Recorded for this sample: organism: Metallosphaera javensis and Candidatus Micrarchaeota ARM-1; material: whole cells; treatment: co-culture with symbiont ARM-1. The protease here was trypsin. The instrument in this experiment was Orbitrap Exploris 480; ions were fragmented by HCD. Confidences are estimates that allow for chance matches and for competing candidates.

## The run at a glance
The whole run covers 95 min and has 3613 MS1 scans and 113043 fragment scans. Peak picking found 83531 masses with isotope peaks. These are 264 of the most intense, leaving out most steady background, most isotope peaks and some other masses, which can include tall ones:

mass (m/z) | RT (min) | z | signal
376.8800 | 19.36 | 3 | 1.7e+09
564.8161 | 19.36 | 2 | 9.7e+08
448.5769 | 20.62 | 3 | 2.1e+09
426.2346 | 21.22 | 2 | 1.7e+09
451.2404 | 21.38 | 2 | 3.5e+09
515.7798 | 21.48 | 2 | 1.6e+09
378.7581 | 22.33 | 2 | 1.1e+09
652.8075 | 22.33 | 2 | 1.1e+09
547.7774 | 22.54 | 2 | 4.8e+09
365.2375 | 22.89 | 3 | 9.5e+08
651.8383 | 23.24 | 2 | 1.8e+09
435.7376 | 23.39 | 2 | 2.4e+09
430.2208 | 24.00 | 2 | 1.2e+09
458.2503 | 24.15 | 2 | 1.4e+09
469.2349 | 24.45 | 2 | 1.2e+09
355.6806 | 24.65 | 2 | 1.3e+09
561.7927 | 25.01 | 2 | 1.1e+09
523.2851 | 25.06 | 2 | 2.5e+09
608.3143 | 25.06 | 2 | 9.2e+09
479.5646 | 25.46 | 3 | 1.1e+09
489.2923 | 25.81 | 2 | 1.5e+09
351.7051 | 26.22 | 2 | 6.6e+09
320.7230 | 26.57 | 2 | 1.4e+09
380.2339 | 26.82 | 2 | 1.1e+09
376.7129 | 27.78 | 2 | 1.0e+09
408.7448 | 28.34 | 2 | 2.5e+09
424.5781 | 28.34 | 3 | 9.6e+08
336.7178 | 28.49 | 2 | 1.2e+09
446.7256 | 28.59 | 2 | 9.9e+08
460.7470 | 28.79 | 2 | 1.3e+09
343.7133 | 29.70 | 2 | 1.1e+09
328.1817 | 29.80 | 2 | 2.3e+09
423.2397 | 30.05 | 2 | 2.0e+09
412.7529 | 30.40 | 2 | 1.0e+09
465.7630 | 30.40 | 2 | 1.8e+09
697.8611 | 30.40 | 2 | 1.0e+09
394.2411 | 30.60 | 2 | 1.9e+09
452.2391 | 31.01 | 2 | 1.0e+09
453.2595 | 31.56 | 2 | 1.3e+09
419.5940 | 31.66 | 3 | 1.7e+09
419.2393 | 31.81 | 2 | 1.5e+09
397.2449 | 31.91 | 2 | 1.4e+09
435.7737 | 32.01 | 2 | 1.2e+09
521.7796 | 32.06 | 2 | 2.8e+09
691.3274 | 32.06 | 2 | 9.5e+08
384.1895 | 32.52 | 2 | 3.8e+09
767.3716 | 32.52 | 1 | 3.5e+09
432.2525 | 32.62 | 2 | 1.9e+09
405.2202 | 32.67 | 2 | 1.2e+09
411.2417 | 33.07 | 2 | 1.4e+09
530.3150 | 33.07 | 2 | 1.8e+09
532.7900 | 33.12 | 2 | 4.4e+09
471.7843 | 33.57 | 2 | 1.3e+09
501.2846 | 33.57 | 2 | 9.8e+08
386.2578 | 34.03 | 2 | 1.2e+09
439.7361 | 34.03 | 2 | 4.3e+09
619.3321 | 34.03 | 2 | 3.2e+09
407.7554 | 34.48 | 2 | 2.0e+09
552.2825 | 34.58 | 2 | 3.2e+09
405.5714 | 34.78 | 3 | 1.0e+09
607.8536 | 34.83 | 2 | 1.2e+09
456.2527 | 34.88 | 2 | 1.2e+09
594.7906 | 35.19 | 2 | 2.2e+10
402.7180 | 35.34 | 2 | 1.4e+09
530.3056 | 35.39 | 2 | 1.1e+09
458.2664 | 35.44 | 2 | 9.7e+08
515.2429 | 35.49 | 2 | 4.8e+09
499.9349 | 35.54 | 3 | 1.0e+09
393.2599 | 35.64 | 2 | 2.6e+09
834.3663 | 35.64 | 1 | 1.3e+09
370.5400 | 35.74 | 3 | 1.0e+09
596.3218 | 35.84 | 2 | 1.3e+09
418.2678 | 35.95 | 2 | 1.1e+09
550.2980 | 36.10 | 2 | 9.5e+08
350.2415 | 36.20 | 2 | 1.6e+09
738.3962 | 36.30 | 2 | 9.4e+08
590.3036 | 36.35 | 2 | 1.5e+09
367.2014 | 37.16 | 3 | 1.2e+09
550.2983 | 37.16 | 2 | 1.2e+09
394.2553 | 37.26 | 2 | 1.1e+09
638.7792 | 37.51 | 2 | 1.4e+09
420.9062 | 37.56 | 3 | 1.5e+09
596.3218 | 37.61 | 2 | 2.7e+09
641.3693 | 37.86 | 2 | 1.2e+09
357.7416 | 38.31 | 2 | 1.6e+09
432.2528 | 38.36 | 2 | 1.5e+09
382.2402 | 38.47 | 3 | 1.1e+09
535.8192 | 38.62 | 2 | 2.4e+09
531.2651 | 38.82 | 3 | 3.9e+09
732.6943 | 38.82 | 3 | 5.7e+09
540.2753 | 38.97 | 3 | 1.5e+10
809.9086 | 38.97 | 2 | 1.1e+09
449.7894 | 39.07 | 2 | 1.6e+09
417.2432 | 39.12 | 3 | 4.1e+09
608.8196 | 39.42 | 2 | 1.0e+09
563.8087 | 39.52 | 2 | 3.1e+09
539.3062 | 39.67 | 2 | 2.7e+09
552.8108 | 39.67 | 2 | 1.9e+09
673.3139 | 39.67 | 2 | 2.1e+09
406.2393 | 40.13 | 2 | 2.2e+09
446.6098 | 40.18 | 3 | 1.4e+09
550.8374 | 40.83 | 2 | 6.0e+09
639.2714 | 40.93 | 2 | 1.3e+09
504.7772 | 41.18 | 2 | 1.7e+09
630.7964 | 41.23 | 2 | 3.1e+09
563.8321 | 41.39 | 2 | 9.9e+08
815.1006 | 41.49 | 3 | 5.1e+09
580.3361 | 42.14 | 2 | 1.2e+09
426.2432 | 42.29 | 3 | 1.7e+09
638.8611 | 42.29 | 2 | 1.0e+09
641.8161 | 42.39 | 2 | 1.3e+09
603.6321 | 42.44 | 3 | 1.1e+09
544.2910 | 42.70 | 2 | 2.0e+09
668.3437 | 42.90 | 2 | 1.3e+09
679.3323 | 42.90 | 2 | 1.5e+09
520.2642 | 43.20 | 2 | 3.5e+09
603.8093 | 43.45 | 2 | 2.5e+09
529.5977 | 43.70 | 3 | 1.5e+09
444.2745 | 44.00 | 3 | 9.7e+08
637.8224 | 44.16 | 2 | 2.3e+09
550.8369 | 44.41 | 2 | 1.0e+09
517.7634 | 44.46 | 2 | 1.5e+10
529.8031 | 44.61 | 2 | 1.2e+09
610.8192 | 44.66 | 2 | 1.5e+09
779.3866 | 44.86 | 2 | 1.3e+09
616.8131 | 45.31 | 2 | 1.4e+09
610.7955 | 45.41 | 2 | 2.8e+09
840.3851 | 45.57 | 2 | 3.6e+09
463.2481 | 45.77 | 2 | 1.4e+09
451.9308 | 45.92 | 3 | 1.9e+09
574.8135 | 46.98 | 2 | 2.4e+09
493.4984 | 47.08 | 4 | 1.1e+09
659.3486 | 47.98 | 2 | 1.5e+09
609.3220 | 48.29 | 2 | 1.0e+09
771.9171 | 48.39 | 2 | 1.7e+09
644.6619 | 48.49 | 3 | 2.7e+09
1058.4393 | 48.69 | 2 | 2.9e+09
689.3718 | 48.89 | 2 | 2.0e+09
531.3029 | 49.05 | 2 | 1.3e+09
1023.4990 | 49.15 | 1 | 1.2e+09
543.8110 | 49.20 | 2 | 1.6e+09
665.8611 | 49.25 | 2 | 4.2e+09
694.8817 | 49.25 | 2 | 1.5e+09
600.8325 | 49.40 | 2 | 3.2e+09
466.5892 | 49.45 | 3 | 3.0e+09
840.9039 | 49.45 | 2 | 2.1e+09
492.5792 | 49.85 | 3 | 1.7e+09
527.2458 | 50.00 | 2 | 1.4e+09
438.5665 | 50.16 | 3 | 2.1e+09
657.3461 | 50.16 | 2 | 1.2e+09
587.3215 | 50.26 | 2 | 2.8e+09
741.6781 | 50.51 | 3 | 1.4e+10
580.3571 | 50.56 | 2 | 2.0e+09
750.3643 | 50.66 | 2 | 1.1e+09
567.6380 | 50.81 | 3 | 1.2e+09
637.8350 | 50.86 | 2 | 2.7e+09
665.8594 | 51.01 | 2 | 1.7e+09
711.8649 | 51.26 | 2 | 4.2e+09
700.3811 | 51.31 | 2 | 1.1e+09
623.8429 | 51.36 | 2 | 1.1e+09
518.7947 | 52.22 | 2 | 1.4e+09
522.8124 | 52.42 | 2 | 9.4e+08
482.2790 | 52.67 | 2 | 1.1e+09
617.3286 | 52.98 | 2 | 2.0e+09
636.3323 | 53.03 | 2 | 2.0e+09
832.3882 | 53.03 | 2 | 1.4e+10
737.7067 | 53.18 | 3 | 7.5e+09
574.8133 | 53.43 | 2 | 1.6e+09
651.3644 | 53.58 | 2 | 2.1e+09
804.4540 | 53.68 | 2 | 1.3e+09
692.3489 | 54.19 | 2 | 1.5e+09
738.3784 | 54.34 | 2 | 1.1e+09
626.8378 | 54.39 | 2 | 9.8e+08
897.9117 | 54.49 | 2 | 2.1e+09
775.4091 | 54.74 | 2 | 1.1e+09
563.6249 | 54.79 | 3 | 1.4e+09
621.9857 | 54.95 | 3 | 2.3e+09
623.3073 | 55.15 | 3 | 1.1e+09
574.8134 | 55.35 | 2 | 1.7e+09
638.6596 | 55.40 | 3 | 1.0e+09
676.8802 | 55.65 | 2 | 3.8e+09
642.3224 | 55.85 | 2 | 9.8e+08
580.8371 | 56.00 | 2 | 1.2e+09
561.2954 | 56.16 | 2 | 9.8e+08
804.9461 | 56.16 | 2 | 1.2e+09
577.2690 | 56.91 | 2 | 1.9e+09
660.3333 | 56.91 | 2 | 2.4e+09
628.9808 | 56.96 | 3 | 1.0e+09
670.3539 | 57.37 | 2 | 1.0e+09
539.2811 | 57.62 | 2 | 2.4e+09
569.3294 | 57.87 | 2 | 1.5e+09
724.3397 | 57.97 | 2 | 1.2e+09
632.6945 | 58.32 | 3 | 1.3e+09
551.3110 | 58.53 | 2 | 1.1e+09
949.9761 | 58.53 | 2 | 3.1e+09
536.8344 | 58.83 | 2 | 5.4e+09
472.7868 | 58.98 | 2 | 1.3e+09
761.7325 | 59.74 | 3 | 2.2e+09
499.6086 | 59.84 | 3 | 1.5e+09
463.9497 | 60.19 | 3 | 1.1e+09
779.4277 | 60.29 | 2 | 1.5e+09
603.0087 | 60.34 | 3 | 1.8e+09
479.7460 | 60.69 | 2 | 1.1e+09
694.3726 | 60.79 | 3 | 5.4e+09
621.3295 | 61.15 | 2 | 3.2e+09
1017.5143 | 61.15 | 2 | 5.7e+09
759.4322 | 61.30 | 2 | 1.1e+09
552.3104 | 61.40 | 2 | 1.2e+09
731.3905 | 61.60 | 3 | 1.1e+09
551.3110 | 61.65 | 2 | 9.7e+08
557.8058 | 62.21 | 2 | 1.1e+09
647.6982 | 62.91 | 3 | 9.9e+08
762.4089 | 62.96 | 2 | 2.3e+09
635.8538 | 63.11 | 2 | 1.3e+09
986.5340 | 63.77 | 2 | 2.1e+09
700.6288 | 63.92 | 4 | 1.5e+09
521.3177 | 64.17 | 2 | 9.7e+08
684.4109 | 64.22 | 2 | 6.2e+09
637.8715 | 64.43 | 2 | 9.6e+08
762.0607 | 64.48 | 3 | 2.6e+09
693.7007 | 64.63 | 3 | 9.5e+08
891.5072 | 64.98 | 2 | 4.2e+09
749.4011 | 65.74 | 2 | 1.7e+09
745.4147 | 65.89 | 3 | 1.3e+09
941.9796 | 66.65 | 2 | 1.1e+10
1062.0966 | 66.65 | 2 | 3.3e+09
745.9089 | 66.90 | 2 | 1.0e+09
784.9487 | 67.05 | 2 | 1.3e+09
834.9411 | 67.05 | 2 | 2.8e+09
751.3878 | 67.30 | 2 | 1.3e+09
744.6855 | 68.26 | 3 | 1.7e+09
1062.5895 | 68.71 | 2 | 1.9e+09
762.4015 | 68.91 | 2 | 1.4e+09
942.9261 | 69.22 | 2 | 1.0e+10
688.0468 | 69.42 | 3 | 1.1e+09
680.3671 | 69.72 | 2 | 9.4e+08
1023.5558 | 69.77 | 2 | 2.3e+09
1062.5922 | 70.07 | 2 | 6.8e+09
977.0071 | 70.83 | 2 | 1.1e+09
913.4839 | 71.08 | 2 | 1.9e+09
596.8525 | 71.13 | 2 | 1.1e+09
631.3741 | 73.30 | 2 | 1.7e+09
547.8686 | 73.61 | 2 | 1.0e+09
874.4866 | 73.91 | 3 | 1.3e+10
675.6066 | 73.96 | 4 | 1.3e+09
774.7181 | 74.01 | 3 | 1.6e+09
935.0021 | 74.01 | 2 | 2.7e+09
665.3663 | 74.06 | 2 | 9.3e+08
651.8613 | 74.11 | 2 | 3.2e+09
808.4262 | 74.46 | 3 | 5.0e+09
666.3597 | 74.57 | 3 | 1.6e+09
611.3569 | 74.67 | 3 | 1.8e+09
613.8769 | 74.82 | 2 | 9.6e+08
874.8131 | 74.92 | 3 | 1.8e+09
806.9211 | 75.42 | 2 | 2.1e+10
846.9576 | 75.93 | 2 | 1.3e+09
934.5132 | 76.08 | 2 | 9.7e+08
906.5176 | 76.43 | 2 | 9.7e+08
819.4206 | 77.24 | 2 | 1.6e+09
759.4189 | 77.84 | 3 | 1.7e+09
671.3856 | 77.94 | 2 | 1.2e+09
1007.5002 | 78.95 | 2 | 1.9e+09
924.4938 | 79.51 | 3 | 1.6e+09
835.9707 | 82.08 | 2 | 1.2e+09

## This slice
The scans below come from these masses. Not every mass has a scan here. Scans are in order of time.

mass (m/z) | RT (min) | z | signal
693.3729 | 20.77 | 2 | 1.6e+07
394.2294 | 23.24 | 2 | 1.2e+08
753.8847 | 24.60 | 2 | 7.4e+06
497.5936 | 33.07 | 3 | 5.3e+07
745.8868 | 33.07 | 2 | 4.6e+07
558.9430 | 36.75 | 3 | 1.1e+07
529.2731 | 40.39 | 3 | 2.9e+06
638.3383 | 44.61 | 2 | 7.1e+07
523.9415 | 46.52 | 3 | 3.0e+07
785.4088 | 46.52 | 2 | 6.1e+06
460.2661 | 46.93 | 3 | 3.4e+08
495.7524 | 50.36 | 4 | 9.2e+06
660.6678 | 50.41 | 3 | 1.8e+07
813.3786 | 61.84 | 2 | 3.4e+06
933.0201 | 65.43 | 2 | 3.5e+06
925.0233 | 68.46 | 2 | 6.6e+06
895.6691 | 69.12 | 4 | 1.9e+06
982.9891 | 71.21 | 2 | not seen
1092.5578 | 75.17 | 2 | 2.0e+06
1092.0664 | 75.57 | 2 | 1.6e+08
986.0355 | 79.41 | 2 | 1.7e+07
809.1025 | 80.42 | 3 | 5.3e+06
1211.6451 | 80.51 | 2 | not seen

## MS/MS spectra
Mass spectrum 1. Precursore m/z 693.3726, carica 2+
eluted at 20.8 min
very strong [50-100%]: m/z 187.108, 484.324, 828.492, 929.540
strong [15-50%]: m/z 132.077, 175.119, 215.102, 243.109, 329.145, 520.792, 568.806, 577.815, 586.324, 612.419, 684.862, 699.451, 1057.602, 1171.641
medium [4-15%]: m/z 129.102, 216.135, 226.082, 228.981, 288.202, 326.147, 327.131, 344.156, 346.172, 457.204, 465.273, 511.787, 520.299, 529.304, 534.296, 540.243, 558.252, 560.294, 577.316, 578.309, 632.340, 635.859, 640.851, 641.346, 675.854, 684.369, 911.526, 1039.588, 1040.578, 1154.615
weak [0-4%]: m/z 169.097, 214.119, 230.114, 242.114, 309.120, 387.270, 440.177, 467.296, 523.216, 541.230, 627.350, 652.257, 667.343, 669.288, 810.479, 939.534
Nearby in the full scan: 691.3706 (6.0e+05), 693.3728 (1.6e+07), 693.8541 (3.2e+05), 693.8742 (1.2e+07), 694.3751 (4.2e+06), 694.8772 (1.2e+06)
Interpretation: none found

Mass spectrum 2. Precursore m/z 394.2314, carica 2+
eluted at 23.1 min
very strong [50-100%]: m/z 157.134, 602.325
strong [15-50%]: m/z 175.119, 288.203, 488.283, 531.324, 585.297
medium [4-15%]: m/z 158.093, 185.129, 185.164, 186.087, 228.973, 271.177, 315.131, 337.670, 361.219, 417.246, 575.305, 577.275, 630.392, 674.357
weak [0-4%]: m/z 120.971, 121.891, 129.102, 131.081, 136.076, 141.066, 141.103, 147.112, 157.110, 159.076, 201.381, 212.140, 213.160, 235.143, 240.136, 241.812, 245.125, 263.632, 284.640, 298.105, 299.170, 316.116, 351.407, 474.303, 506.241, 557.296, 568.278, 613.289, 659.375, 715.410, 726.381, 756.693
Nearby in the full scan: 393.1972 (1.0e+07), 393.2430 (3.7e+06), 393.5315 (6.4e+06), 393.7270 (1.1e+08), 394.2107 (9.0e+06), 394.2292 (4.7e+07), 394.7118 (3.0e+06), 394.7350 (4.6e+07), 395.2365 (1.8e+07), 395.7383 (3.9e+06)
Interpretation: AINAEIR via the M+1 peak
Conf.: highly likely
Peak identities: 157.110 is y1-H2O, 157.134 is a2, 158.093 is y1-NH3, 175.119 is y1, 185.129 is b2, 186.087 is NA internal, 271.177 is a3, 288.203 is y2, 299.170 is b3, 315.131 is NAE internal, 417.246 is y3, 488.283 is y4, 585.297 is y5-NH3, 602.325 is y5, 715.410 is y6

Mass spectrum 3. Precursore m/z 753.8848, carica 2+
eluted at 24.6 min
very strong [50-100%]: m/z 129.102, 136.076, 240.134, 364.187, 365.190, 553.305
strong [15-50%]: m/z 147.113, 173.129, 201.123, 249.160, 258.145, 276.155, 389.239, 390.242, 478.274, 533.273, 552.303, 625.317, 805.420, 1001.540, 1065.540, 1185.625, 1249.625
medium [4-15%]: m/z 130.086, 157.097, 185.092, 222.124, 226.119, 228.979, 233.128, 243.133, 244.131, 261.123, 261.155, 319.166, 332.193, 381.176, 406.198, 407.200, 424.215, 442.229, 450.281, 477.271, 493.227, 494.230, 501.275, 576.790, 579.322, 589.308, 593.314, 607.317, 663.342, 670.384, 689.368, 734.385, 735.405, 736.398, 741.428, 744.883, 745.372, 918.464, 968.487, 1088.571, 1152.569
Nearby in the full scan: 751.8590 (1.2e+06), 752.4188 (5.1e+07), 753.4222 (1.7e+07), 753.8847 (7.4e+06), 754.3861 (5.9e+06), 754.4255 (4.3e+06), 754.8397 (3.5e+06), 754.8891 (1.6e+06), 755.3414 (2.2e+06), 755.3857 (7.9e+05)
Interpretation: EKPSPYAAM[Oxidation]LAANK
Conf.: almost certain
Peak identities: 129.102 is y1-H2O, 130.086 is y1-NH3, 136.076 is Y immonium, 147.113 is y1, 240.134 is b2-H2O, 244.131 is y2-NH3, 258.145 is b2, 261.155 is y2, 332.193 is y3, 424.215 is b4-H2O, 442.229 is b4, 501.275 is y10-CH4SO++, 533.273 is y10++, 576.790 is y11++, 593.314 is y12-CH4SO++, 625.317 is y12++, 663.342 is y6, 670.384 is y7-CH4SO, 689.368 is y13++, 734.385 is y7, 741.428 is y8-CH4SO, 744.883 is precursor-H2O++, 745.372 is precursor-NH3++, 805.420 is y8, 968.487 is y9, 1001.540 is y10-CH4SO, 1065.540 is y10, 1088.571 is y11-CH4SO, 1152.569 is y11, 1185.625 is y12-CH4SO, 1249.625 is y12

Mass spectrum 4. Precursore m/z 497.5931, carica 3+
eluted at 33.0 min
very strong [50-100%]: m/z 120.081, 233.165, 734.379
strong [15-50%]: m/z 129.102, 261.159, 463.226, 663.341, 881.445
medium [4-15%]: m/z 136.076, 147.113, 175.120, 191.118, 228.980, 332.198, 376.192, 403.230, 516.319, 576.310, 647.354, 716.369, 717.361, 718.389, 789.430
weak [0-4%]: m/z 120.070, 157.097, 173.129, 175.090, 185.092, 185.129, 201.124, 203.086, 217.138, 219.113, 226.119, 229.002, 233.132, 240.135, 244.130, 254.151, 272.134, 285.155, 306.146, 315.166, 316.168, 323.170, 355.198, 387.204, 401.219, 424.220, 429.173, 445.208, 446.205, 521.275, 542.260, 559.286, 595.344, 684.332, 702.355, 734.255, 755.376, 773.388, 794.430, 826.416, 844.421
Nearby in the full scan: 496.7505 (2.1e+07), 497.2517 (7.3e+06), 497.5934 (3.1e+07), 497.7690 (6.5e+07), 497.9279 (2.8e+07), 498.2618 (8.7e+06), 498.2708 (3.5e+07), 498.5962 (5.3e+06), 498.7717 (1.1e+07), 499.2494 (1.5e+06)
Against scan 3, the neutral mass is about 16.00 Da lighter. Recurring here: scan 3's y1, y2 and y3. Shifted by that mass: that scan's y6 to 647.354, y7 to 718.389, y8 to 789.430.
Interpretation: EKPSPYAAMLAANK
Conf.: almost certain
Peak identities: 129.102 is y1-H2O, 136.076 is Y immonium, 147.113 is y1, 240.135 is b2-H2O, 244.130 is y2-NH3, 261.159 is y2, 306.146 is YAA internal, 315.166 is y3-NH3, 316.168 is AML internal, 332.198 is y3, 355.198 is b3, 387.204 is AAML internal, 403.230 is y4, 424.220 is b4-H2O, 445.208 is PSPY internal, 516.319 is y5, 521.275 is b5-H2O, 647.354 is y6, 684.332 is b6-H2O, 702.355 is b6, 718.389 is y7, 755.376 is b7-H2O, 773.388 is b7, 789.430 is y8, 826.416 is b8-H2O, 844.421 is b8

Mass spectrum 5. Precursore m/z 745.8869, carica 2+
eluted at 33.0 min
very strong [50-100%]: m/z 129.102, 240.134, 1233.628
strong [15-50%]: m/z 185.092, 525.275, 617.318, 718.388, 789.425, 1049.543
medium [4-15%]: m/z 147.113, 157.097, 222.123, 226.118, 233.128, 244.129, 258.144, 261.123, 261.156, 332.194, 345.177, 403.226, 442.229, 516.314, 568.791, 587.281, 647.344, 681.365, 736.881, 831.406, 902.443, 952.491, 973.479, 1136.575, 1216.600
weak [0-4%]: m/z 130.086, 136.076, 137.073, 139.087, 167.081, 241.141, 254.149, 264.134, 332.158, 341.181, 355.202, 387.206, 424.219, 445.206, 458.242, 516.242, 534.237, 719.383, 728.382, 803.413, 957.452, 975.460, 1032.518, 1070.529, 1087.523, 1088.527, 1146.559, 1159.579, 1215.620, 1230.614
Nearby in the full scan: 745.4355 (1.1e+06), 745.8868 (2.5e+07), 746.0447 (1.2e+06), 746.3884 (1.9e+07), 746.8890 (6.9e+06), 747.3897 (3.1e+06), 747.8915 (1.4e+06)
Same neutral mass as scan 4, in a different charge state and at about the same time. Recurring here: scan 4's y1, y2, y3, y4, y5, y7 and y8.
Interpretation: EKPSPYAAMLAANK
Conf.: almost certain
Peak identities: 129.102 is y1-H2O, 130.086 is y1-NH3, 136.076 is Y immonium, 147.113 is y1, 157.097 is PS-CO internal, 167.081 is PS-H2O internal, 185.092 is PS internal, 233.128 is PY-CO internal, 240.134 is b2-H2O, 244.129 is y2-NH3, 258.144 is b2, 261.123 is PY internal, 261.156 is y2, 332.158 is PYA internal, 332.194 is y3, 387.206 is AAML internal, 403.226 is y4, 424.219 is b4-H2O, 442.229 is b4, 445.206 is PSPY internal, 516.242 is PSPYA internal, 516.314 is y5, 525.275 is y10++, 534.237 is PYAAM internal, 568.791 is y11++, 587.281 is PSPYAA internal, 617.318 is y12++, 681.365 is y13++, 718.388 is y7, 736.881 is precursor-H2O++, 789.425 is y8, 952.491 is y9, 957.452 is b9-H2O, 975.460 is b9, 1032.518 is y10-NH3, 1049.543 is y10, 1070.529 is b10-H2O, 1136.575 is y11, 1159.579 is b11, 1215.620 is y12-H2O, 1216.600 is y12-NH3, 1230.614 is b12, 1233.628 is y12

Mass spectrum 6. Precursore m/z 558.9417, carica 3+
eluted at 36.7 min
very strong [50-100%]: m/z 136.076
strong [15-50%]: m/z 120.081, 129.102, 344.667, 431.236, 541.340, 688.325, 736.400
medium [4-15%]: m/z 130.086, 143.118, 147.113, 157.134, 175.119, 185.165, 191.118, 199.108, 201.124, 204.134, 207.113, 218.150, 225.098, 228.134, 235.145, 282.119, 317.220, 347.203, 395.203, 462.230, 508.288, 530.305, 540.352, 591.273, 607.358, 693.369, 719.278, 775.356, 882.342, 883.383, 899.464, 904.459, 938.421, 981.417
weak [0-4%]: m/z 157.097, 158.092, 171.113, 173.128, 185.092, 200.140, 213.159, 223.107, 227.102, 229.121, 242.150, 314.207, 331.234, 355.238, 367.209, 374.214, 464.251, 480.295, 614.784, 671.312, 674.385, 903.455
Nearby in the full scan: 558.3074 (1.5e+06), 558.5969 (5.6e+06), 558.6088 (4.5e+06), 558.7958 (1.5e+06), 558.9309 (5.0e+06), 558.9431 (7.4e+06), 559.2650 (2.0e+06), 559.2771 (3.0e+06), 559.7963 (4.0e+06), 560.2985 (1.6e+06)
Interpretation: SHGLIVEYSPEDATR via the M+1 peak
Conf.: almost certain
Peak identities: 136.076 is Y immonium, 143.118 is GL-CO internal, 157.097 is SP-CO internal, 158.092 is y1-NH3, 171.113 is GL internal, 175.119 is y1, 185.092 is SP internal, 185.165 is IV-CO internal, 199.108 is PE-CO internal, 213.159 is IV internal, 223.107 is y4-NH3++, 225.098 is b2, 227.102 is PE internal, 282.119 is b3, 344.667 is y6++, 347.203 is y3, 367.209 is a4, 395.203 is b4, 462.230 is y4, 480.295 is a5, 508.288 is b5, 591.273 is y5, 607.358 is b6, 688.325 is y6, 736.400 is b7, 775.356 is y7, 899.464 is b8, 938.421 is y8

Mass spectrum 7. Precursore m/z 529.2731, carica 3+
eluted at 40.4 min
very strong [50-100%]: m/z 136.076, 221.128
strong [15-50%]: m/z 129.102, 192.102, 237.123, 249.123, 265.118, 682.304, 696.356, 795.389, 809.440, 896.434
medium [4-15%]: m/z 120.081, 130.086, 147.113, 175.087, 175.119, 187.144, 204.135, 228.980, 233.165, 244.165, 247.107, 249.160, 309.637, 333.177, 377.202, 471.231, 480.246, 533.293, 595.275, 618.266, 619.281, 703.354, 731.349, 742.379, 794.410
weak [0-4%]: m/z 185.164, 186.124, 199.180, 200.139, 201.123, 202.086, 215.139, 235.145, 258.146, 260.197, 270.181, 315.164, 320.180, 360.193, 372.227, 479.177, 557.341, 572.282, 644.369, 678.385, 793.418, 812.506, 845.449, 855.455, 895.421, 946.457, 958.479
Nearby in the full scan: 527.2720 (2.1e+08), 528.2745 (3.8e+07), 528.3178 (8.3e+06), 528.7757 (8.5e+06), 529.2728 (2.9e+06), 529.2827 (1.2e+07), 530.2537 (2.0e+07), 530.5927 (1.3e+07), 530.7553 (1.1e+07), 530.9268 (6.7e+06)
Interpretation: RAGADM[Oxidation]ILTYYAPK
Conf.: highly likely
Peak identities: 129.102 is y1-H2O, 130.086 is y1-NH3, 136.076 is Y immonium, 147.113 is y1, 244.165 is y2, 309.637 is b6++, 471.231 is b5, 618.266 is b6, 703.354 is a7, 731.349 is b7, 742.379 is y6, 855.455 is y7

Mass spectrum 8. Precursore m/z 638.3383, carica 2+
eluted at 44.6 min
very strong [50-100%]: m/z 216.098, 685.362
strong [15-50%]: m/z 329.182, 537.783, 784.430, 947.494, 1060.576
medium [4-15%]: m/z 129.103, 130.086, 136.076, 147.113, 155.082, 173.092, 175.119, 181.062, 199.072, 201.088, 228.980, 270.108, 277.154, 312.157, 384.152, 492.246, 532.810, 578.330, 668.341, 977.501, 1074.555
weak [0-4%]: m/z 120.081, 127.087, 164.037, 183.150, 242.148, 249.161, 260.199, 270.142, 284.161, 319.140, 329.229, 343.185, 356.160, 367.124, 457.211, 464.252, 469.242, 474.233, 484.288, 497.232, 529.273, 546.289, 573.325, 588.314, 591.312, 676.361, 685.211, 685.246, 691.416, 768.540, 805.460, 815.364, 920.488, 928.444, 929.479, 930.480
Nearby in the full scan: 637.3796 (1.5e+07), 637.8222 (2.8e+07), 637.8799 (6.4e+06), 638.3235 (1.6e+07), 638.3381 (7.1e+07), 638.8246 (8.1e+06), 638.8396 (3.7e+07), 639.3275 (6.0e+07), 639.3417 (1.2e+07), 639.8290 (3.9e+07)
Interpretation: SQLYVPGINER
Conf.: almost certain
Peak identities: 127.087 is PG-CO internal, 136.076 is Y immonium, 155.082 is PG internal, 175.119 is y1, 199.072 is b2-NH3, 216.098 is b2, 242.148 is QL internal, 249.161 is LY-CO internal, 277.154 is LY internal, 312.157 is b3-NH3, 329.182 is b3, 343.185 is y6++, 464.252 is a4, 474.233 is b4-H2O, 492.246 is b4, 588.314 is y5, 591.312 is b5, 668.341 is y6-NH3, 685.362 is y6, 784.430 is y7, 929.479 is y8-H2O, 930.480 is y8-H2O iso1, 947.494 is y8, 1060.576 is y9

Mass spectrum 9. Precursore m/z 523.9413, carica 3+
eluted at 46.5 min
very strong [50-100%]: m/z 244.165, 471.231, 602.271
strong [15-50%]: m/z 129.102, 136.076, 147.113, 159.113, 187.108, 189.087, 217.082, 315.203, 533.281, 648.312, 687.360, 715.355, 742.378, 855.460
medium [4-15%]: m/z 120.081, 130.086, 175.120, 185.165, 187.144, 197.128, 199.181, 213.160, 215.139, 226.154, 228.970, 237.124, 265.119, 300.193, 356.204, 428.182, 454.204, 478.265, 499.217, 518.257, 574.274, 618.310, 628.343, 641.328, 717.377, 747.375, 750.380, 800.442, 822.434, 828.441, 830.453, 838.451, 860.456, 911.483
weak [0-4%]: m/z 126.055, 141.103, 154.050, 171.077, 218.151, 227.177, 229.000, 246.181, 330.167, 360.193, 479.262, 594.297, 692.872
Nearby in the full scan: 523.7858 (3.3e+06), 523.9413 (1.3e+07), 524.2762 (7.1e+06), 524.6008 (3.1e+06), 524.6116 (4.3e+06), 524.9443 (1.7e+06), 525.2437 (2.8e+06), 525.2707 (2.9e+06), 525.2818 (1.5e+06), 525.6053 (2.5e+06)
Against scan 7, the neutral mass is about 16.00 Da lighter. The peaks in common include scan 7's b5, y1, y2, y6 and y7. Moved by the same mass: scan 7's b6 to 602.271, b7 to 715.355.
Interpretation: RAGADMILTYYAPK
Conf.: almost certain
Peak identities: 129.102 is y1-H2O, 130.086 is y1-NH3, 136.076 is Y immonium, 147.113 is y1, 187.144 is LT-CO internal, 197.128 is LT-H2O internal, 199.181 is IL-CO internal, 215.139 is LT internal, 226.154 is y2-H2O, 227.177 is IL internal, 237.124 is TY-CO internal, 244.165 is y2, 265.119 is TY internal, 315.203 is y3, 356.204 is b4, 428.182 is TYY internal, 454.204 is b5-NH3, 471.231 is b5, 478.265 is y4, 499.217 is TYYA internal, 574.274 is a6, 602.271 is b6, 641.328 is y5, 687.360 is a7, 715.355 is b7, 742.378 is y6, 800.442 is a8, 828.441 is b8, 855.460 is y7, 911.483 is b9-H2O

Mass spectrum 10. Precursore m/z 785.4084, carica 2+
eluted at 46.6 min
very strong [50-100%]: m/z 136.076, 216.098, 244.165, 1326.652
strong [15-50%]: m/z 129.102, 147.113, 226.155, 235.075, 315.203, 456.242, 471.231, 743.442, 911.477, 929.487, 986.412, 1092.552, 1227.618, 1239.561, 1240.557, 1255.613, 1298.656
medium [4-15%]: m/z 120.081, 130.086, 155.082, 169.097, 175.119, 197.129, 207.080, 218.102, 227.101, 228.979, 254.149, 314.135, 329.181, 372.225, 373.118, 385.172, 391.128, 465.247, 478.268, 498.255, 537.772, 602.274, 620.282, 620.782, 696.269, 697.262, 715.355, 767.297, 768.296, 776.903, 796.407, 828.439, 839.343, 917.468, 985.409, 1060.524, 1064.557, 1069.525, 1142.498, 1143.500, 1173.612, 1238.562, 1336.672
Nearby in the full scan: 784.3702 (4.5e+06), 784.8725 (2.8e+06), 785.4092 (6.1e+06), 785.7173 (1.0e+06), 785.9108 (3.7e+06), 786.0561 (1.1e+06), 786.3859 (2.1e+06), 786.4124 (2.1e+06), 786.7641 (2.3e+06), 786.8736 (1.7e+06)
The same neutral mass as scan 9, at another charge and at about the same time. Shared peaks include that scan's b5, b6, b7, b8, y1, y2, y3 and y4.
Interpretation: RAGADMILTYYAPK
Conf.: almost certain
Peak identities: 129.102 is y1-H2O, 130.086 is y1-NH3, 136.076 is Y immonium, 147.113 is y1, 169.097 is AP internal, 226.155 is y2-H2O, 244.165 is y2, 315.203 is y3, 456.242 is b9-H2O++, 465.247 is b9++, 471.231 is b5, 478.268 is y4, 537.772 is b10-H2O++, 602.274 is b6, 715.355 is b7, 828.439 is b8, 911.477 is b9-H2O, 929.487 is b9, 1064.557 is a10, 1092.552 is b10, 1227.618 is a11, 1255.613 is b11, 1298.656 is a12, 1326.652 is b12

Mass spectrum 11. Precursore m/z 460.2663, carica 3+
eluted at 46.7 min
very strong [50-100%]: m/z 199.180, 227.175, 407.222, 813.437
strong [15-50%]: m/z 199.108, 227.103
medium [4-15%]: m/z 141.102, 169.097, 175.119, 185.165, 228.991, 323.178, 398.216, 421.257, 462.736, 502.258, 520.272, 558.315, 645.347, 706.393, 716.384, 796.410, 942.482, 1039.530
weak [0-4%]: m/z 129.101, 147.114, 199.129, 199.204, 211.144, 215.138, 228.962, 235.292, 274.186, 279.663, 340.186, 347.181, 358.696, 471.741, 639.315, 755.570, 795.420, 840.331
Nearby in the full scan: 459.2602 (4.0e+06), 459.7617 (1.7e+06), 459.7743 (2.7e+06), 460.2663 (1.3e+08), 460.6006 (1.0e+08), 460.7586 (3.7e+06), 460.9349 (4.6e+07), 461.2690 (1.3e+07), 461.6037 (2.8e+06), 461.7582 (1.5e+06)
Interpretation: ILIPEPASHFVR
Conf.: almost certain
Peak identities: 141.102 is PA-CO internal, 169.097 is PA internal, 175.119 is y1, 199.108 is PE-CO internal, 199.180 is a2, 211.144 is IP internal, 227.103 is PE internal, 227.175 is b2, 274.186 is y2, 279.663 is y4++, 323.178 is y5++, 340.186 is IPE internal, 347.181 is y9+++, 358.696 is y6++, 398.216 is y7-H2O++, 407.222 is y7++, 421.257 is y3, 462.736 is y8-H2O++, 471.741 is y8++, 520.272 is y9++, 558.315 is y4, 645.347 is y5, 716.384 is y6, 795.420 is y7-H2O, 796.410 is y7-NH3, 813.437 is y7, 942.482 is y8, 1039.530 is y9

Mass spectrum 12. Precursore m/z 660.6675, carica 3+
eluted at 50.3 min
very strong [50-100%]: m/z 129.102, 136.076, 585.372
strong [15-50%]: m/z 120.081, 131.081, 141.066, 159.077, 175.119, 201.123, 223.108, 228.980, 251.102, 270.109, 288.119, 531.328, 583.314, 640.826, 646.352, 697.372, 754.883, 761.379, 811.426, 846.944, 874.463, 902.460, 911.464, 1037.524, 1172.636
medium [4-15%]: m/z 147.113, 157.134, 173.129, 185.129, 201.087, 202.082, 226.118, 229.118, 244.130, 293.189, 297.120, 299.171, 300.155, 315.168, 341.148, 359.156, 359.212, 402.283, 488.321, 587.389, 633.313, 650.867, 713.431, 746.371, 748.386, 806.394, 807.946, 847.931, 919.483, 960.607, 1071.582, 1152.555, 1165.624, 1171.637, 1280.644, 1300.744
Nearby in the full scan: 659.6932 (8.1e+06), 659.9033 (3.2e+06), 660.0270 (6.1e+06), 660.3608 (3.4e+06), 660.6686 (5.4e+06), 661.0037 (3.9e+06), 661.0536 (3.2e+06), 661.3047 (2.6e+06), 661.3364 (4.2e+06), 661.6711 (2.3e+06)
Interpretation: GTEALDLDKYLDDEVRK
Conf.: almost certain
Peak identities: 129.102 is y1-H2O, 131.081 is a2, 136.076 is Y immonium, 141.066 is b2-H2O, 147.113 is y1, 157.134 is AL-CO internal, 159.077 is b2, 185.129 is AL internal, 201.087 is EA internal, 201.123 is LD-CO internal, 229.118 is LD internal, 244.130 is DK internal, 270.109 is b3-H2O, 288.119 is b3, 300.155 is ALD internal, 315.168 is y5-NH3++, 341.148 is b4-H2O, 359.156 is b4, 402.283 is y3, 531.328 is y4, 583.314 is y9++, 640.826 is y10++, 646.352 is y5, 697.372 is y11++, 746.371 is y12-NH3++, 754.883 is y12++, 761.379 is y6, 811.426 is y13++, 846.944 is y14++, 874.463 is y7, 902.460 is y15-H2O++, 911.464 is y15++, 1037.524 is y8, 1165.624 is y9, 1280.644 is y10

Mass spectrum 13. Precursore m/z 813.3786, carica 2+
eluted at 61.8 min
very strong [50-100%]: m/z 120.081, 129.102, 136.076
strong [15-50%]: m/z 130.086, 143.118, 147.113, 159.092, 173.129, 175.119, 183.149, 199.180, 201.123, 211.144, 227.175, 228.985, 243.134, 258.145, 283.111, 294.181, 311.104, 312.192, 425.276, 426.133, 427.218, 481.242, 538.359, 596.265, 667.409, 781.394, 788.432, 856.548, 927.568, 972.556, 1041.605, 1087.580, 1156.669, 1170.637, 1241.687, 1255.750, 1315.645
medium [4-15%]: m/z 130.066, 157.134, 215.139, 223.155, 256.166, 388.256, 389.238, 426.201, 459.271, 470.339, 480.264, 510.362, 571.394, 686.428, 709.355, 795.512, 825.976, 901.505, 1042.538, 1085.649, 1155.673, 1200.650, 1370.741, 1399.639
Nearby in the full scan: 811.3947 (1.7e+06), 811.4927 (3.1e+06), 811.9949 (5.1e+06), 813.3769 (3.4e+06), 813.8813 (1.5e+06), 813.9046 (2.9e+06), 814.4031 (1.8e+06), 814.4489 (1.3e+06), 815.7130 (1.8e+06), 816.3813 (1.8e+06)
Interpretation: [Gln->pyro-Glu]-QAKDDEEAYLWFK
Conf.: highly likely
Peak identities: 120.081 is F immonium, 129.102 is y1-H2O, 130.086 is y1-NH3, 136.076 is Y immonium, 147.113 is y1, 159.092 is W immonium, 294.181 is y2, 426.201 is b4, 480.264 is y3

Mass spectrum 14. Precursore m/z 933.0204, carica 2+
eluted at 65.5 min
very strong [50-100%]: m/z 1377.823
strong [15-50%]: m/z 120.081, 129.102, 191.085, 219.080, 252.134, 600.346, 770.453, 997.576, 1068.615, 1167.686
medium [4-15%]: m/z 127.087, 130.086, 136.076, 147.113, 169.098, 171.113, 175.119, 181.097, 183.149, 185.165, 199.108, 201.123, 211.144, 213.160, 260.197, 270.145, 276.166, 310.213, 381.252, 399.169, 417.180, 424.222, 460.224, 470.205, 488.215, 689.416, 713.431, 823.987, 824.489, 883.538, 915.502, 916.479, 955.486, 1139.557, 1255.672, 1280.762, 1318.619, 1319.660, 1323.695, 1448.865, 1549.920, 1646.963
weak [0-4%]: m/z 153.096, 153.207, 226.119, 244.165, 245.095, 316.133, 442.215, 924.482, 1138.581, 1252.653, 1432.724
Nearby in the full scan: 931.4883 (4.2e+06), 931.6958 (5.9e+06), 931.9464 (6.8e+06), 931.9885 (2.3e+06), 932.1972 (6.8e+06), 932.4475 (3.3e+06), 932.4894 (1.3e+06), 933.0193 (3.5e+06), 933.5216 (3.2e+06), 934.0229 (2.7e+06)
Interpretation: M[Oxidation]APTAPLVANLGLPQVTR
Conf.: almost certain
Peak identities: 169.098 is AP internal, 171.113 is VA internal, 175.119 is y1, 181.097 is PT-H2O internal, 183.149 is PL-CO internal, 185.165 is LV-CO internal, 191.085 is a2, 199.108 is PT internal, 201.123 is VT internal, 211.144 is PL internal, 213.160 is LV internal, 219.080 is b2, 226.119 is PQ internal, 252.134 is b3-CH4SO, 270.145 is APT internal, 276.166 is y2, 310.213 is PLV internal, 316.133 is b3, 381.252 is APLV internal, 399.169 is b4-H2O, 417.180 is b4, 424.222 is b5-CH4SO, 460.224 is a5, 470.205 is b5-H2O, 488.215 is b5, 600.346 is y5, 689.416 is y13++, 713.431 is y6, 770.453 is y7, 823.987 is y16++, 824.489 is y16++ iso1, 883.538 is y8, 997.576 is y9, 1068.615 is y10, 1167.686 is y11, 1280.762 is y12, 1377.823 is y13, 1448.865 is y14, 1549.920 is y15, 1646.963 is y16

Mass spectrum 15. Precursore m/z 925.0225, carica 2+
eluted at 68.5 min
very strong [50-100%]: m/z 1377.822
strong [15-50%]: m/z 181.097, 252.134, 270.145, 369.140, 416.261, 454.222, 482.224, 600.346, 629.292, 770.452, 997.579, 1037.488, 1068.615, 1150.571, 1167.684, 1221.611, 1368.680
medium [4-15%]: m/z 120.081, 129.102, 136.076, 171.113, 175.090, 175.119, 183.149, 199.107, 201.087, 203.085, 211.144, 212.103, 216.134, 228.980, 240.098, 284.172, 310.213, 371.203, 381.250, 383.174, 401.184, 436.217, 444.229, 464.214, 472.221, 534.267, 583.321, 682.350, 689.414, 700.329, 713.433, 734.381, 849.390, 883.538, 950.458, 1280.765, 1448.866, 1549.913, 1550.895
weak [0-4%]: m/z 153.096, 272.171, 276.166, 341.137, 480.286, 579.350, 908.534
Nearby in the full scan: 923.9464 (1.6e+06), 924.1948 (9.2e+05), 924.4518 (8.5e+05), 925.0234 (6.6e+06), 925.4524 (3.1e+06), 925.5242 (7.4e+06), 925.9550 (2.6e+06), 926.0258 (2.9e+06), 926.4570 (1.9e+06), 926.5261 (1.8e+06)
Relative to scan 14, the neutral mass is about 16.00 Da lighter. The peaks in common include that scan's y9, y10, y11, y12, y13, y13++, y14 and y15. Moved by the same mass: that scan's b2 to 203.085, b4 to 401.184, b5 to 472.221.
Interpretation: MAPTAPLVANLGLPQVTR
Conf.: almost certain
Peak identities: 171.113 is VA internal, 175.090 is a2, 175.119 is y1, 181.097 is PT-H2O internal, 183.149 is PL-CO internal, 199.107 is PT internal, 203.085 is b2, 211.144 is PL internal, 252.134 is APT-H2O internal, 270.145 is APT internal, 276.166 is y2, 310.213 is PLV internal, 381.250 is APLV internal, 383.174 is b4-H2O, 401.184 is b4, 444.229 is a5, 472.221 is b5, 579.350 is PTAPLV internal, 583.321 is y5-NH3, 600.346 is y5, 689.414 is y13++, 713.433 is y6, 770.452 is y7, 883.538 is y8, 997.579 is y9, 1068.615 is y10, 1167.684 is y11, 1280.765 is y12, 1377.822 is y13, 1448.866 is y14, 1549.913 is y15

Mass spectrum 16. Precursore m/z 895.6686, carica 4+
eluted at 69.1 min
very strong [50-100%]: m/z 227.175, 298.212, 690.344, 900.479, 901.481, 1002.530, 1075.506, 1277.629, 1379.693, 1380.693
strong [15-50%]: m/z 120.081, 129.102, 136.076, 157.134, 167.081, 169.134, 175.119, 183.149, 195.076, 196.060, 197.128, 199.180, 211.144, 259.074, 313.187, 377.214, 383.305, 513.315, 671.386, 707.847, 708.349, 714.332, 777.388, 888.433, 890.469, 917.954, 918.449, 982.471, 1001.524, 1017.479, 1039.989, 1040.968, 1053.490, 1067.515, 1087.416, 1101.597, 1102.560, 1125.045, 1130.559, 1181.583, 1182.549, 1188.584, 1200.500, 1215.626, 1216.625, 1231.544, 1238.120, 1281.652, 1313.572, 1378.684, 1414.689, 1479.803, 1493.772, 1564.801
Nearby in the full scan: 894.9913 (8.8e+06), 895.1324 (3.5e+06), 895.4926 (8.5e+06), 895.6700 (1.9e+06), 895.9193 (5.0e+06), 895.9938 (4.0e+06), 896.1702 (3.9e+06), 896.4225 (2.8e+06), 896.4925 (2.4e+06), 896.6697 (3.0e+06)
Interpretation: EM[Oxidation]EGQFEHTLIVADEGSYLHFIEGC[Carbamidomethyl]SAPQLR
Conf.: almost certain
Peak identities: 120.081 is F immonium, 136.076 is Y immonium, 175.119 is y1, 259.074 is b2-H2O, 513.315 is y4, 671.386 is y6, 707.847 is y12++, 708.349 is y12++ iso1, 888.433 is y8, 917.954 is y16++, 918.449 is y16++ iso1, 982.471 is y17++, 1017.479 is y9, 1039.989 is y18++, 1075.506 is y19++, 1087.416 is b9-H2O, 1125.045 is y20++, 1130.559 is y10, 1181.583 is y21++, 1200.500 is b10-H2O, 1238.120 is y22++, 1277.629 is y11, 1313.572 is b11-H2O, 1414.689 is y12

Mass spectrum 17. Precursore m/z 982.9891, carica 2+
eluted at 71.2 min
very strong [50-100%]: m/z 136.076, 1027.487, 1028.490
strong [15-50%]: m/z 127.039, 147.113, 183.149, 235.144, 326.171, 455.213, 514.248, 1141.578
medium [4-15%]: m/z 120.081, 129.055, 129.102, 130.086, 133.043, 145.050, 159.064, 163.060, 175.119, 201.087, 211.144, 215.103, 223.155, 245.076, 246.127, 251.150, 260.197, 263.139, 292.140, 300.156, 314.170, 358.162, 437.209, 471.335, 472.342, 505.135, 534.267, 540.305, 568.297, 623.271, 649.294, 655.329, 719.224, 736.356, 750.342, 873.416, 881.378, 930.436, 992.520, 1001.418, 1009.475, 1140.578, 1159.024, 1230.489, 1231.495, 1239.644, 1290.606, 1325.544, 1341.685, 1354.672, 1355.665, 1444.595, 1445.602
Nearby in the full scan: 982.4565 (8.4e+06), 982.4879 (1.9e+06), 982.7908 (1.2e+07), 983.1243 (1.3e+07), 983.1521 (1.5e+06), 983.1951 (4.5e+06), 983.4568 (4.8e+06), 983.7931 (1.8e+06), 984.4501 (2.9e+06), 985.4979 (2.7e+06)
Interpretation: EAVYLVDEGVATVEDIDK
Conf.: about even
Peak identities: 129.102 is y1-H2O, 130.086 is y1-NH3, 136.076 is Y immonium, 147.113 is y1, 201.087 is b2, 300.156 is b3, 873.416 is y8-NH3, 1290.606 is y12
Likely interfering peptide: VYPLDELSAC[Carbamidomethyl]DGGDVDVIPGHIEDTMK, charge 3, m/z 982.46; its peaks: 263.139 is b2, 623.271 is y5, 736.356 is y6, 930.436 is y8, 1027.487 is y9, 1140.578 is y10, 1239.644 is y11, 1354.672 is y12

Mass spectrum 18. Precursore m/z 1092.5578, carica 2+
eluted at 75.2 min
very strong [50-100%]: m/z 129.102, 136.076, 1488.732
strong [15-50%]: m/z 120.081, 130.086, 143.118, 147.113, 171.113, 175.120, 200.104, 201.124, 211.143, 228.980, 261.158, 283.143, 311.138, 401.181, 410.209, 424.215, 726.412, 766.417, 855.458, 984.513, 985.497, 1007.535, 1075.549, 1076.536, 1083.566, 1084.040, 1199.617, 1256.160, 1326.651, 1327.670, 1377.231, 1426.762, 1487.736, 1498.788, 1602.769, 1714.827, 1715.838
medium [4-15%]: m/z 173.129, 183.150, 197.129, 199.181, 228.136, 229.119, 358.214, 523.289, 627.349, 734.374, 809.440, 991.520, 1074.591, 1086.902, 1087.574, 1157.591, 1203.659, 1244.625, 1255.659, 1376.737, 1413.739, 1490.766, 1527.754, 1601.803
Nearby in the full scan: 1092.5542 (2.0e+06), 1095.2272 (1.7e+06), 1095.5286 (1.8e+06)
Interpretation: GIAQVLN[Deamidated]PFSSSQSFLGFQR
Conf.: less likely
Lower-ranked matches: GIAQVLNPFSSSQSFLGFQ[Deamidated]R [less likely]
The fragments leave the site open.
Peak identities for the leading candidate: 120.081 is F immonium, 143.118 is a2, 171.113 is b2, 175.120 is y1, 1083.566 is precursor-H2O++, 1084.040 is precursor-NH3++, 1487.736 is y13, 1602.769 is y14, 1715.838 is y15

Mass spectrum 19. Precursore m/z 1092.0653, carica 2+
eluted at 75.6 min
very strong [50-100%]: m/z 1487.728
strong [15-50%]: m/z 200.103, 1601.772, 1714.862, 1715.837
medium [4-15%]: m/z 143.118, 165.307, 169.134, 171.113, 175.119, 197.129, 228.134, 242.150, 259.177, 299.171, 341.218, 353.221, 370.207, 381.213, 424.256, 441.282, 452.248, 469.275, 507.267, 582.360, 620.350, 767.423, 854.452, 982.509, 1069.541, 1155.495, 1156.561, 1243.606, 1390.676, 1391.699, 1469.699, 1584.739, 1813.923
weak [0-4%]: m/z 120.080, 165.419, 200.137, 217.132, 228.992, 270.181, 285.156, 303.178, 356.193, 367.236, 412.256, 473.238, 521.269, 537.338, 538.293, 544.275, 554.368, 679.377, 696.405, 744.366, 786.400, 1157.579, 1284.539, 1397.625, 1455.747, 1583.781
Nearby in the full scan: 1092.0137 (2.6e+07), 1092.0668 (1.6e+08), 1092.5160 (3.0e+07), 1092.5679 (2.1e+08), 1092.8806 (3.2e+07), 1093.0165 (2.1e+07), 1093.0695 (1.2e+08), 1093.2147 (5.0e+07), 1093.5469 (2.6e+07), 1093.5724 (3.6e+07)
Interpretation: GIAQVLNPFSSSQSFLGFQR
Conf.: almost certain
Peak identities: 120.080 is F immonium, 143.118 is a2, 171.113 is b2, 175.119 is y1, 200.103 is AQ internal, 200.137 is QV-CO internal, 228.134 is QV internal, 242.150 is b3, 299.171 is AQV internal, 303.178 is y2, 341.218 is QVL internal, 370.207 is b4, 412.256 is IAQV internal, 424.256 is VLNP internal, 441.282 is a5, 452.248 is b5-NH3, 469.275 is b5, 507.267 is y4, 554.368 is a6, 582.360 is b6, 620.350 is y5, 679.377 is b7-NH3, 696.405 is b7, 744.366 is y13++, 767.423 is y6, 854.452 is y7, 982.509 is y8, 1069.541 is y9, 1243.606 is y11, 1390.676 is y12, 1487.728 is y13, 1584.739 is y14-NH3, 1601.772 is y14, 1714.862 is y15, 1813.923 is y16

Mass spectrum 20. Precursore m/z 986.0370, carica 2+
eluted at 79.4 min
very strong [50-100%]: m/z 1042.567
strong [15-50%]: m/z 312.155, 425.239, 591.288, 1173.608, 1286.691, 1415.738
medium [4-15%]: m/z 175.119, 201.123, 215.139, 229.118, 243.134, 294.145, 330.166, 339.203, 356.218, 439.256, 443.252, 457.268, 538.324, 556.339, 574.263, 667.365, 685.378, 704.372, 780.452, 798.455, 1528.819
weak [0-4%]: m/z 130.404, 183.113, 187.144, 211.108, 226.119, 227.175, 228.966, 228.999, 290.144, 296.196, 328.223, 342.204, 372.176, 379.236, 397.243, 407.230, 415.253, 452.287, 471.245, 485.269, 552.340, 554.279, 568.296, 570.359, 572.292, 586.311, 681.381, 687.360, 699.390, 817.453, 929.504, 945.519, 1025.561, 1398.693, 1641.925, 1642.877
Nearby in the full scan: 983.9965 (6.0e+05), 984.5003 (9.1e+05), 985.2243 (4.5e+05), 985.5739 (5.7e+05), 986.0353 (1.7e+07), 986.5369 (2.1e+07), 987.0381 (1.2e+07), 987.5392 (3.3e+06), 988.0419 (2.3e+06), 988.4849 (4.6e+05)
Interpretation: EVTILELMPQLLPGFDR
Conf.: almost certain
Peak identities: 175.119 is y1, 187.144 is TI-CO internal, 201.123 is a2, 211.108 is b2-H2O, 215.139 is TI internal, 226.119 is PQ internal, 227.175 is IL internal, 229.118 is b2, 243.134 is LE internal, 290.144 is y2, 312.155 is b3-H2O, 328.223 is TIL internal, 330.166 is b3, 339.203 is PQL internal, 356.218 is ILE internal, 415.253 is a4, 425.239 is b4-H2O, 443.252 is b4, 452.287 is PQLL internal, 457.268 is TILE internal, 538.324 is b5-H2O, 556.339 is b5, 574.263 is y5-NH3, 591.288 is y5, 667.365 is b6-H2O, 685.378 is b6, 704.372 is y6, 780.452 is b7-H2O, 798.455 is b7, 817.453 is y7, 929.504 is b8, 945.519 is y8, 1042.567 is y9, 1173.608 is y10, 1286.691 is y11, 1398.693 is y12-NH3, 1415.738 is y12, 1528.819 is y13

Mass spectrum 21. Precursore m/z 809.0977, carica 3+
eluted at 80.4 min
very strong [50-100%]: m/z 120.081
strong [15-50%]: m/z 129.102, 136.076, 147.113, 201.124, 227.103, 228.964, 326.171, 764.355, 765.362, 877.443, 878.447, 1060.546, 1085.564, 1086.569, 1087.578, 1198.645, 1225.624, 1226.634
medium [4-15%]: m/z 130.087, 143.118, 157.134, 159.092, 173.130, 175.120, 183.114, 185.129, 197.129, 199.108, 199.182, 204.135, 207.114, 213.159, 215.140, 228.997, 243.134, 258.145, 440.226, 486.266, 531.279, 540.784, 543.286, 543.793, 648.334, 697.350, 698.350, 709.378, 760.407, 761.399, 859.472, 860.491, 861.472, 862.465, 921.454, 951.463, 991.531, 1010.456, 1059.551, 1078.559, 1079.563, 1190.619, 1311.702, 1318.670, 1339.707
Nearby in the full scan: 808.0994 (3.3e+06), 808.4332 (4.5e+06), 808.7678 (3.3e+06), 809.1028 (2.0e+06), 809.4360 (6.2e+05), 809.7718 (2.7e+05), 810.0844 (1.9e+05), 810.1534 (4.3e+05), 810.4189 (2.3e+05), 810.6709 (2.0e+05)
Interpretation: RETVYDIISFIPEVIEELEK via the M+3 peak
Conf.: highly likely
Peak identities: 120.081 is F immonium, 129.102 is y1-H2O, 130.087 is y1-NH3, 136.076 is Y immonium, 147.113 is y1, 258.145 is y2-H2O, 326.171 is PEV internal, 486.266 is b4, 543.286 is y9++, 543.793 is y9++ iso1, 709.378 is b12-NH3++, 760.407 is y6, 764.355 is b6, 765.362 is b6 iso1, 859.472 is y7, 877.443 is b7, 878.447 is b7 iso1, 1059.551 is b9-H2O, 1060.546 is b9-NH3, 1085.564 is y9, 1086.569 is y9 iso1, 1087.578 is y9 iso2, 1198.645 is y10

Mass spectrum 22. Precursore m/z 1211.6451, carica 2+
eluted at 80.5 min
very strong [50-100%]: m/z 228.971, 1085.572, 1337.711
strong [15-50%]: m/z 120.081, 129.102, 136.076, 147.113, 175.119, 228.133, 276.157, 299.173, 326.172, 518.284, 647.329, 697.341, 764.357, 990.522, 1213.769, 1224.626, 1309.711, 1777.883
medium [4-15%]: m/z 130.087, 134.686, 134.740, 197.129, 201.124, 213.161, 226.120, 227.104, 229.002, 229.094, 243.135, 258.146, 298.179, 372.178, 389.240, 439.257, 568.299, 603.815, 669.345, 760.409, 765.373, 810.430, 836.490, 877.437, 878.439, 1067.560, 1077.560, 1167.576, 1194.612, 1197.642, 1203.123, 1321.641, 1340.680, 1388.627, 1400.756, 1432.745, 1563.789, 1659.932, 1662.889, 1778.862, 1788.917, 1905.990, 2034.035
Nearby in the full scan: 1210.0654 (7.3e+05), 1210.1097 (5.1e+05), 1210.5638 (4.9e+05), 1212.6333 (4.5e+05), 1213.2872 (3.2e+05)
Interpretation: RETVYDIISFIPEVIEELEK
Conf.: almost certain
Peak identities: 120.081 is F immonium, 129.102 is y1-H2O, 130.087 is y1-NH3, 136.076 is Y immonium, 147.113 is y1, 201.124 is TV internal, 213.161 is VI internal, 227.104 is PE internal, 243.135 is IE internal, 258.146 is y2-H2O, 276.157 is y2, 326.172 is PEV internal, 372.178 is IEE internal, 389.240 is y3, 439.257 is IPEV internal, 518.284 is y4, 568.299 is PEVIE internal, 603.815 is b10-H2O++, 647.329 is y5, 697.341 is PEVIEE internal, 760.409 is y6, 764.357 is b6, 877.437 is b7, 878.439 is b7 iso1, 990.522 is b8, 1067.560 is y9-H2O, 1077.560 is b9, 1085.572 is y9, 1203.123 is precursor-NH3++, 1224.626 is b10, 1309.711 is a11, 1337.711 is b11, 1432.745 is y12, 1563.789 is b13, 1662.889 is b14, 2034.035 is b17

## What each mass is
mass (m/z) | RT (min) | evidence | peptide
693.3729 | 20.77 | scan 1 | unassigned
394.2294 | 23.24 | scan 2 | AINAEIR via the M+1 peak
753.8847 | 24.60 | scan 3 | EKPSPYAAM[Oxidation]LAANK
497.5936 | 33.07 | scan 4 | EKPSPYAAMLAANK
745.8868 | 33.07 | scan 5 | EKPSPYAAMLAANK
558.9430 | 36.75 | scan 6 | SHGLIVEYSPEDATR via the M+1 peak
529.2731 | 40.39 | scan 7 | RAGADM[Oxidation]ILTYYAPK
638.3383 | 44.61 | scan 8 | SQLYVPGINER
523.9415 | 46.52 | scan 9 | RAGADMILTYYAPK
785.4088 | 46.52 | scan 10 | RAGADMILTYYAPK
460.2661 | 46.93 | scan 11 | ILIPEPASHFVR
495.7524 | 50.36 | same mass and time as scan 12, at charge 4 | GTEALDLDKYLDDEVRK
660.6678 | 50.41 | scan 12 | GTEALDLDKYLDDEVRK
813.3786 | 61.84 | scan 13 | [Gln->pyro-Glu]-QAKDDEEAYLWFK
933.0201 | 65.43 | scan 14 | M[Oxidation]APTAPLVANLGLPQVTR
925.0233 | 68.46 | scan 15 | MAPTAPLVANLGLPQVTR
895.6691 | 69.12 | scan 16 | EM[Oxidation]EGQFEHTLIVADEGSYLHFIEGC[Carbamidomethyl]SAPQLR
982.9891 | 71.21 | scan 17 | EAVYLVDEGVATVEDIDK (uncertain)
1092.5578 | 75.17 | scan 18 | GIAQVLN[Deamidated]PFSSSQSFLGFQR (only a guess)
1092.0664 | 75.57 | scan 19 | GIAQVLNPFSSSQSFLGFQR
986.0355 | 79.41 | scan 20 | EVTILELMPQLLPGFDR
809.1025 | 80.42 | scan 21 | RETVYDIISFIPEVIEELEK via the M+3 peak
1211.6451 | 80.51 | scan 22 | RETVYDIISFIPEVIEELEK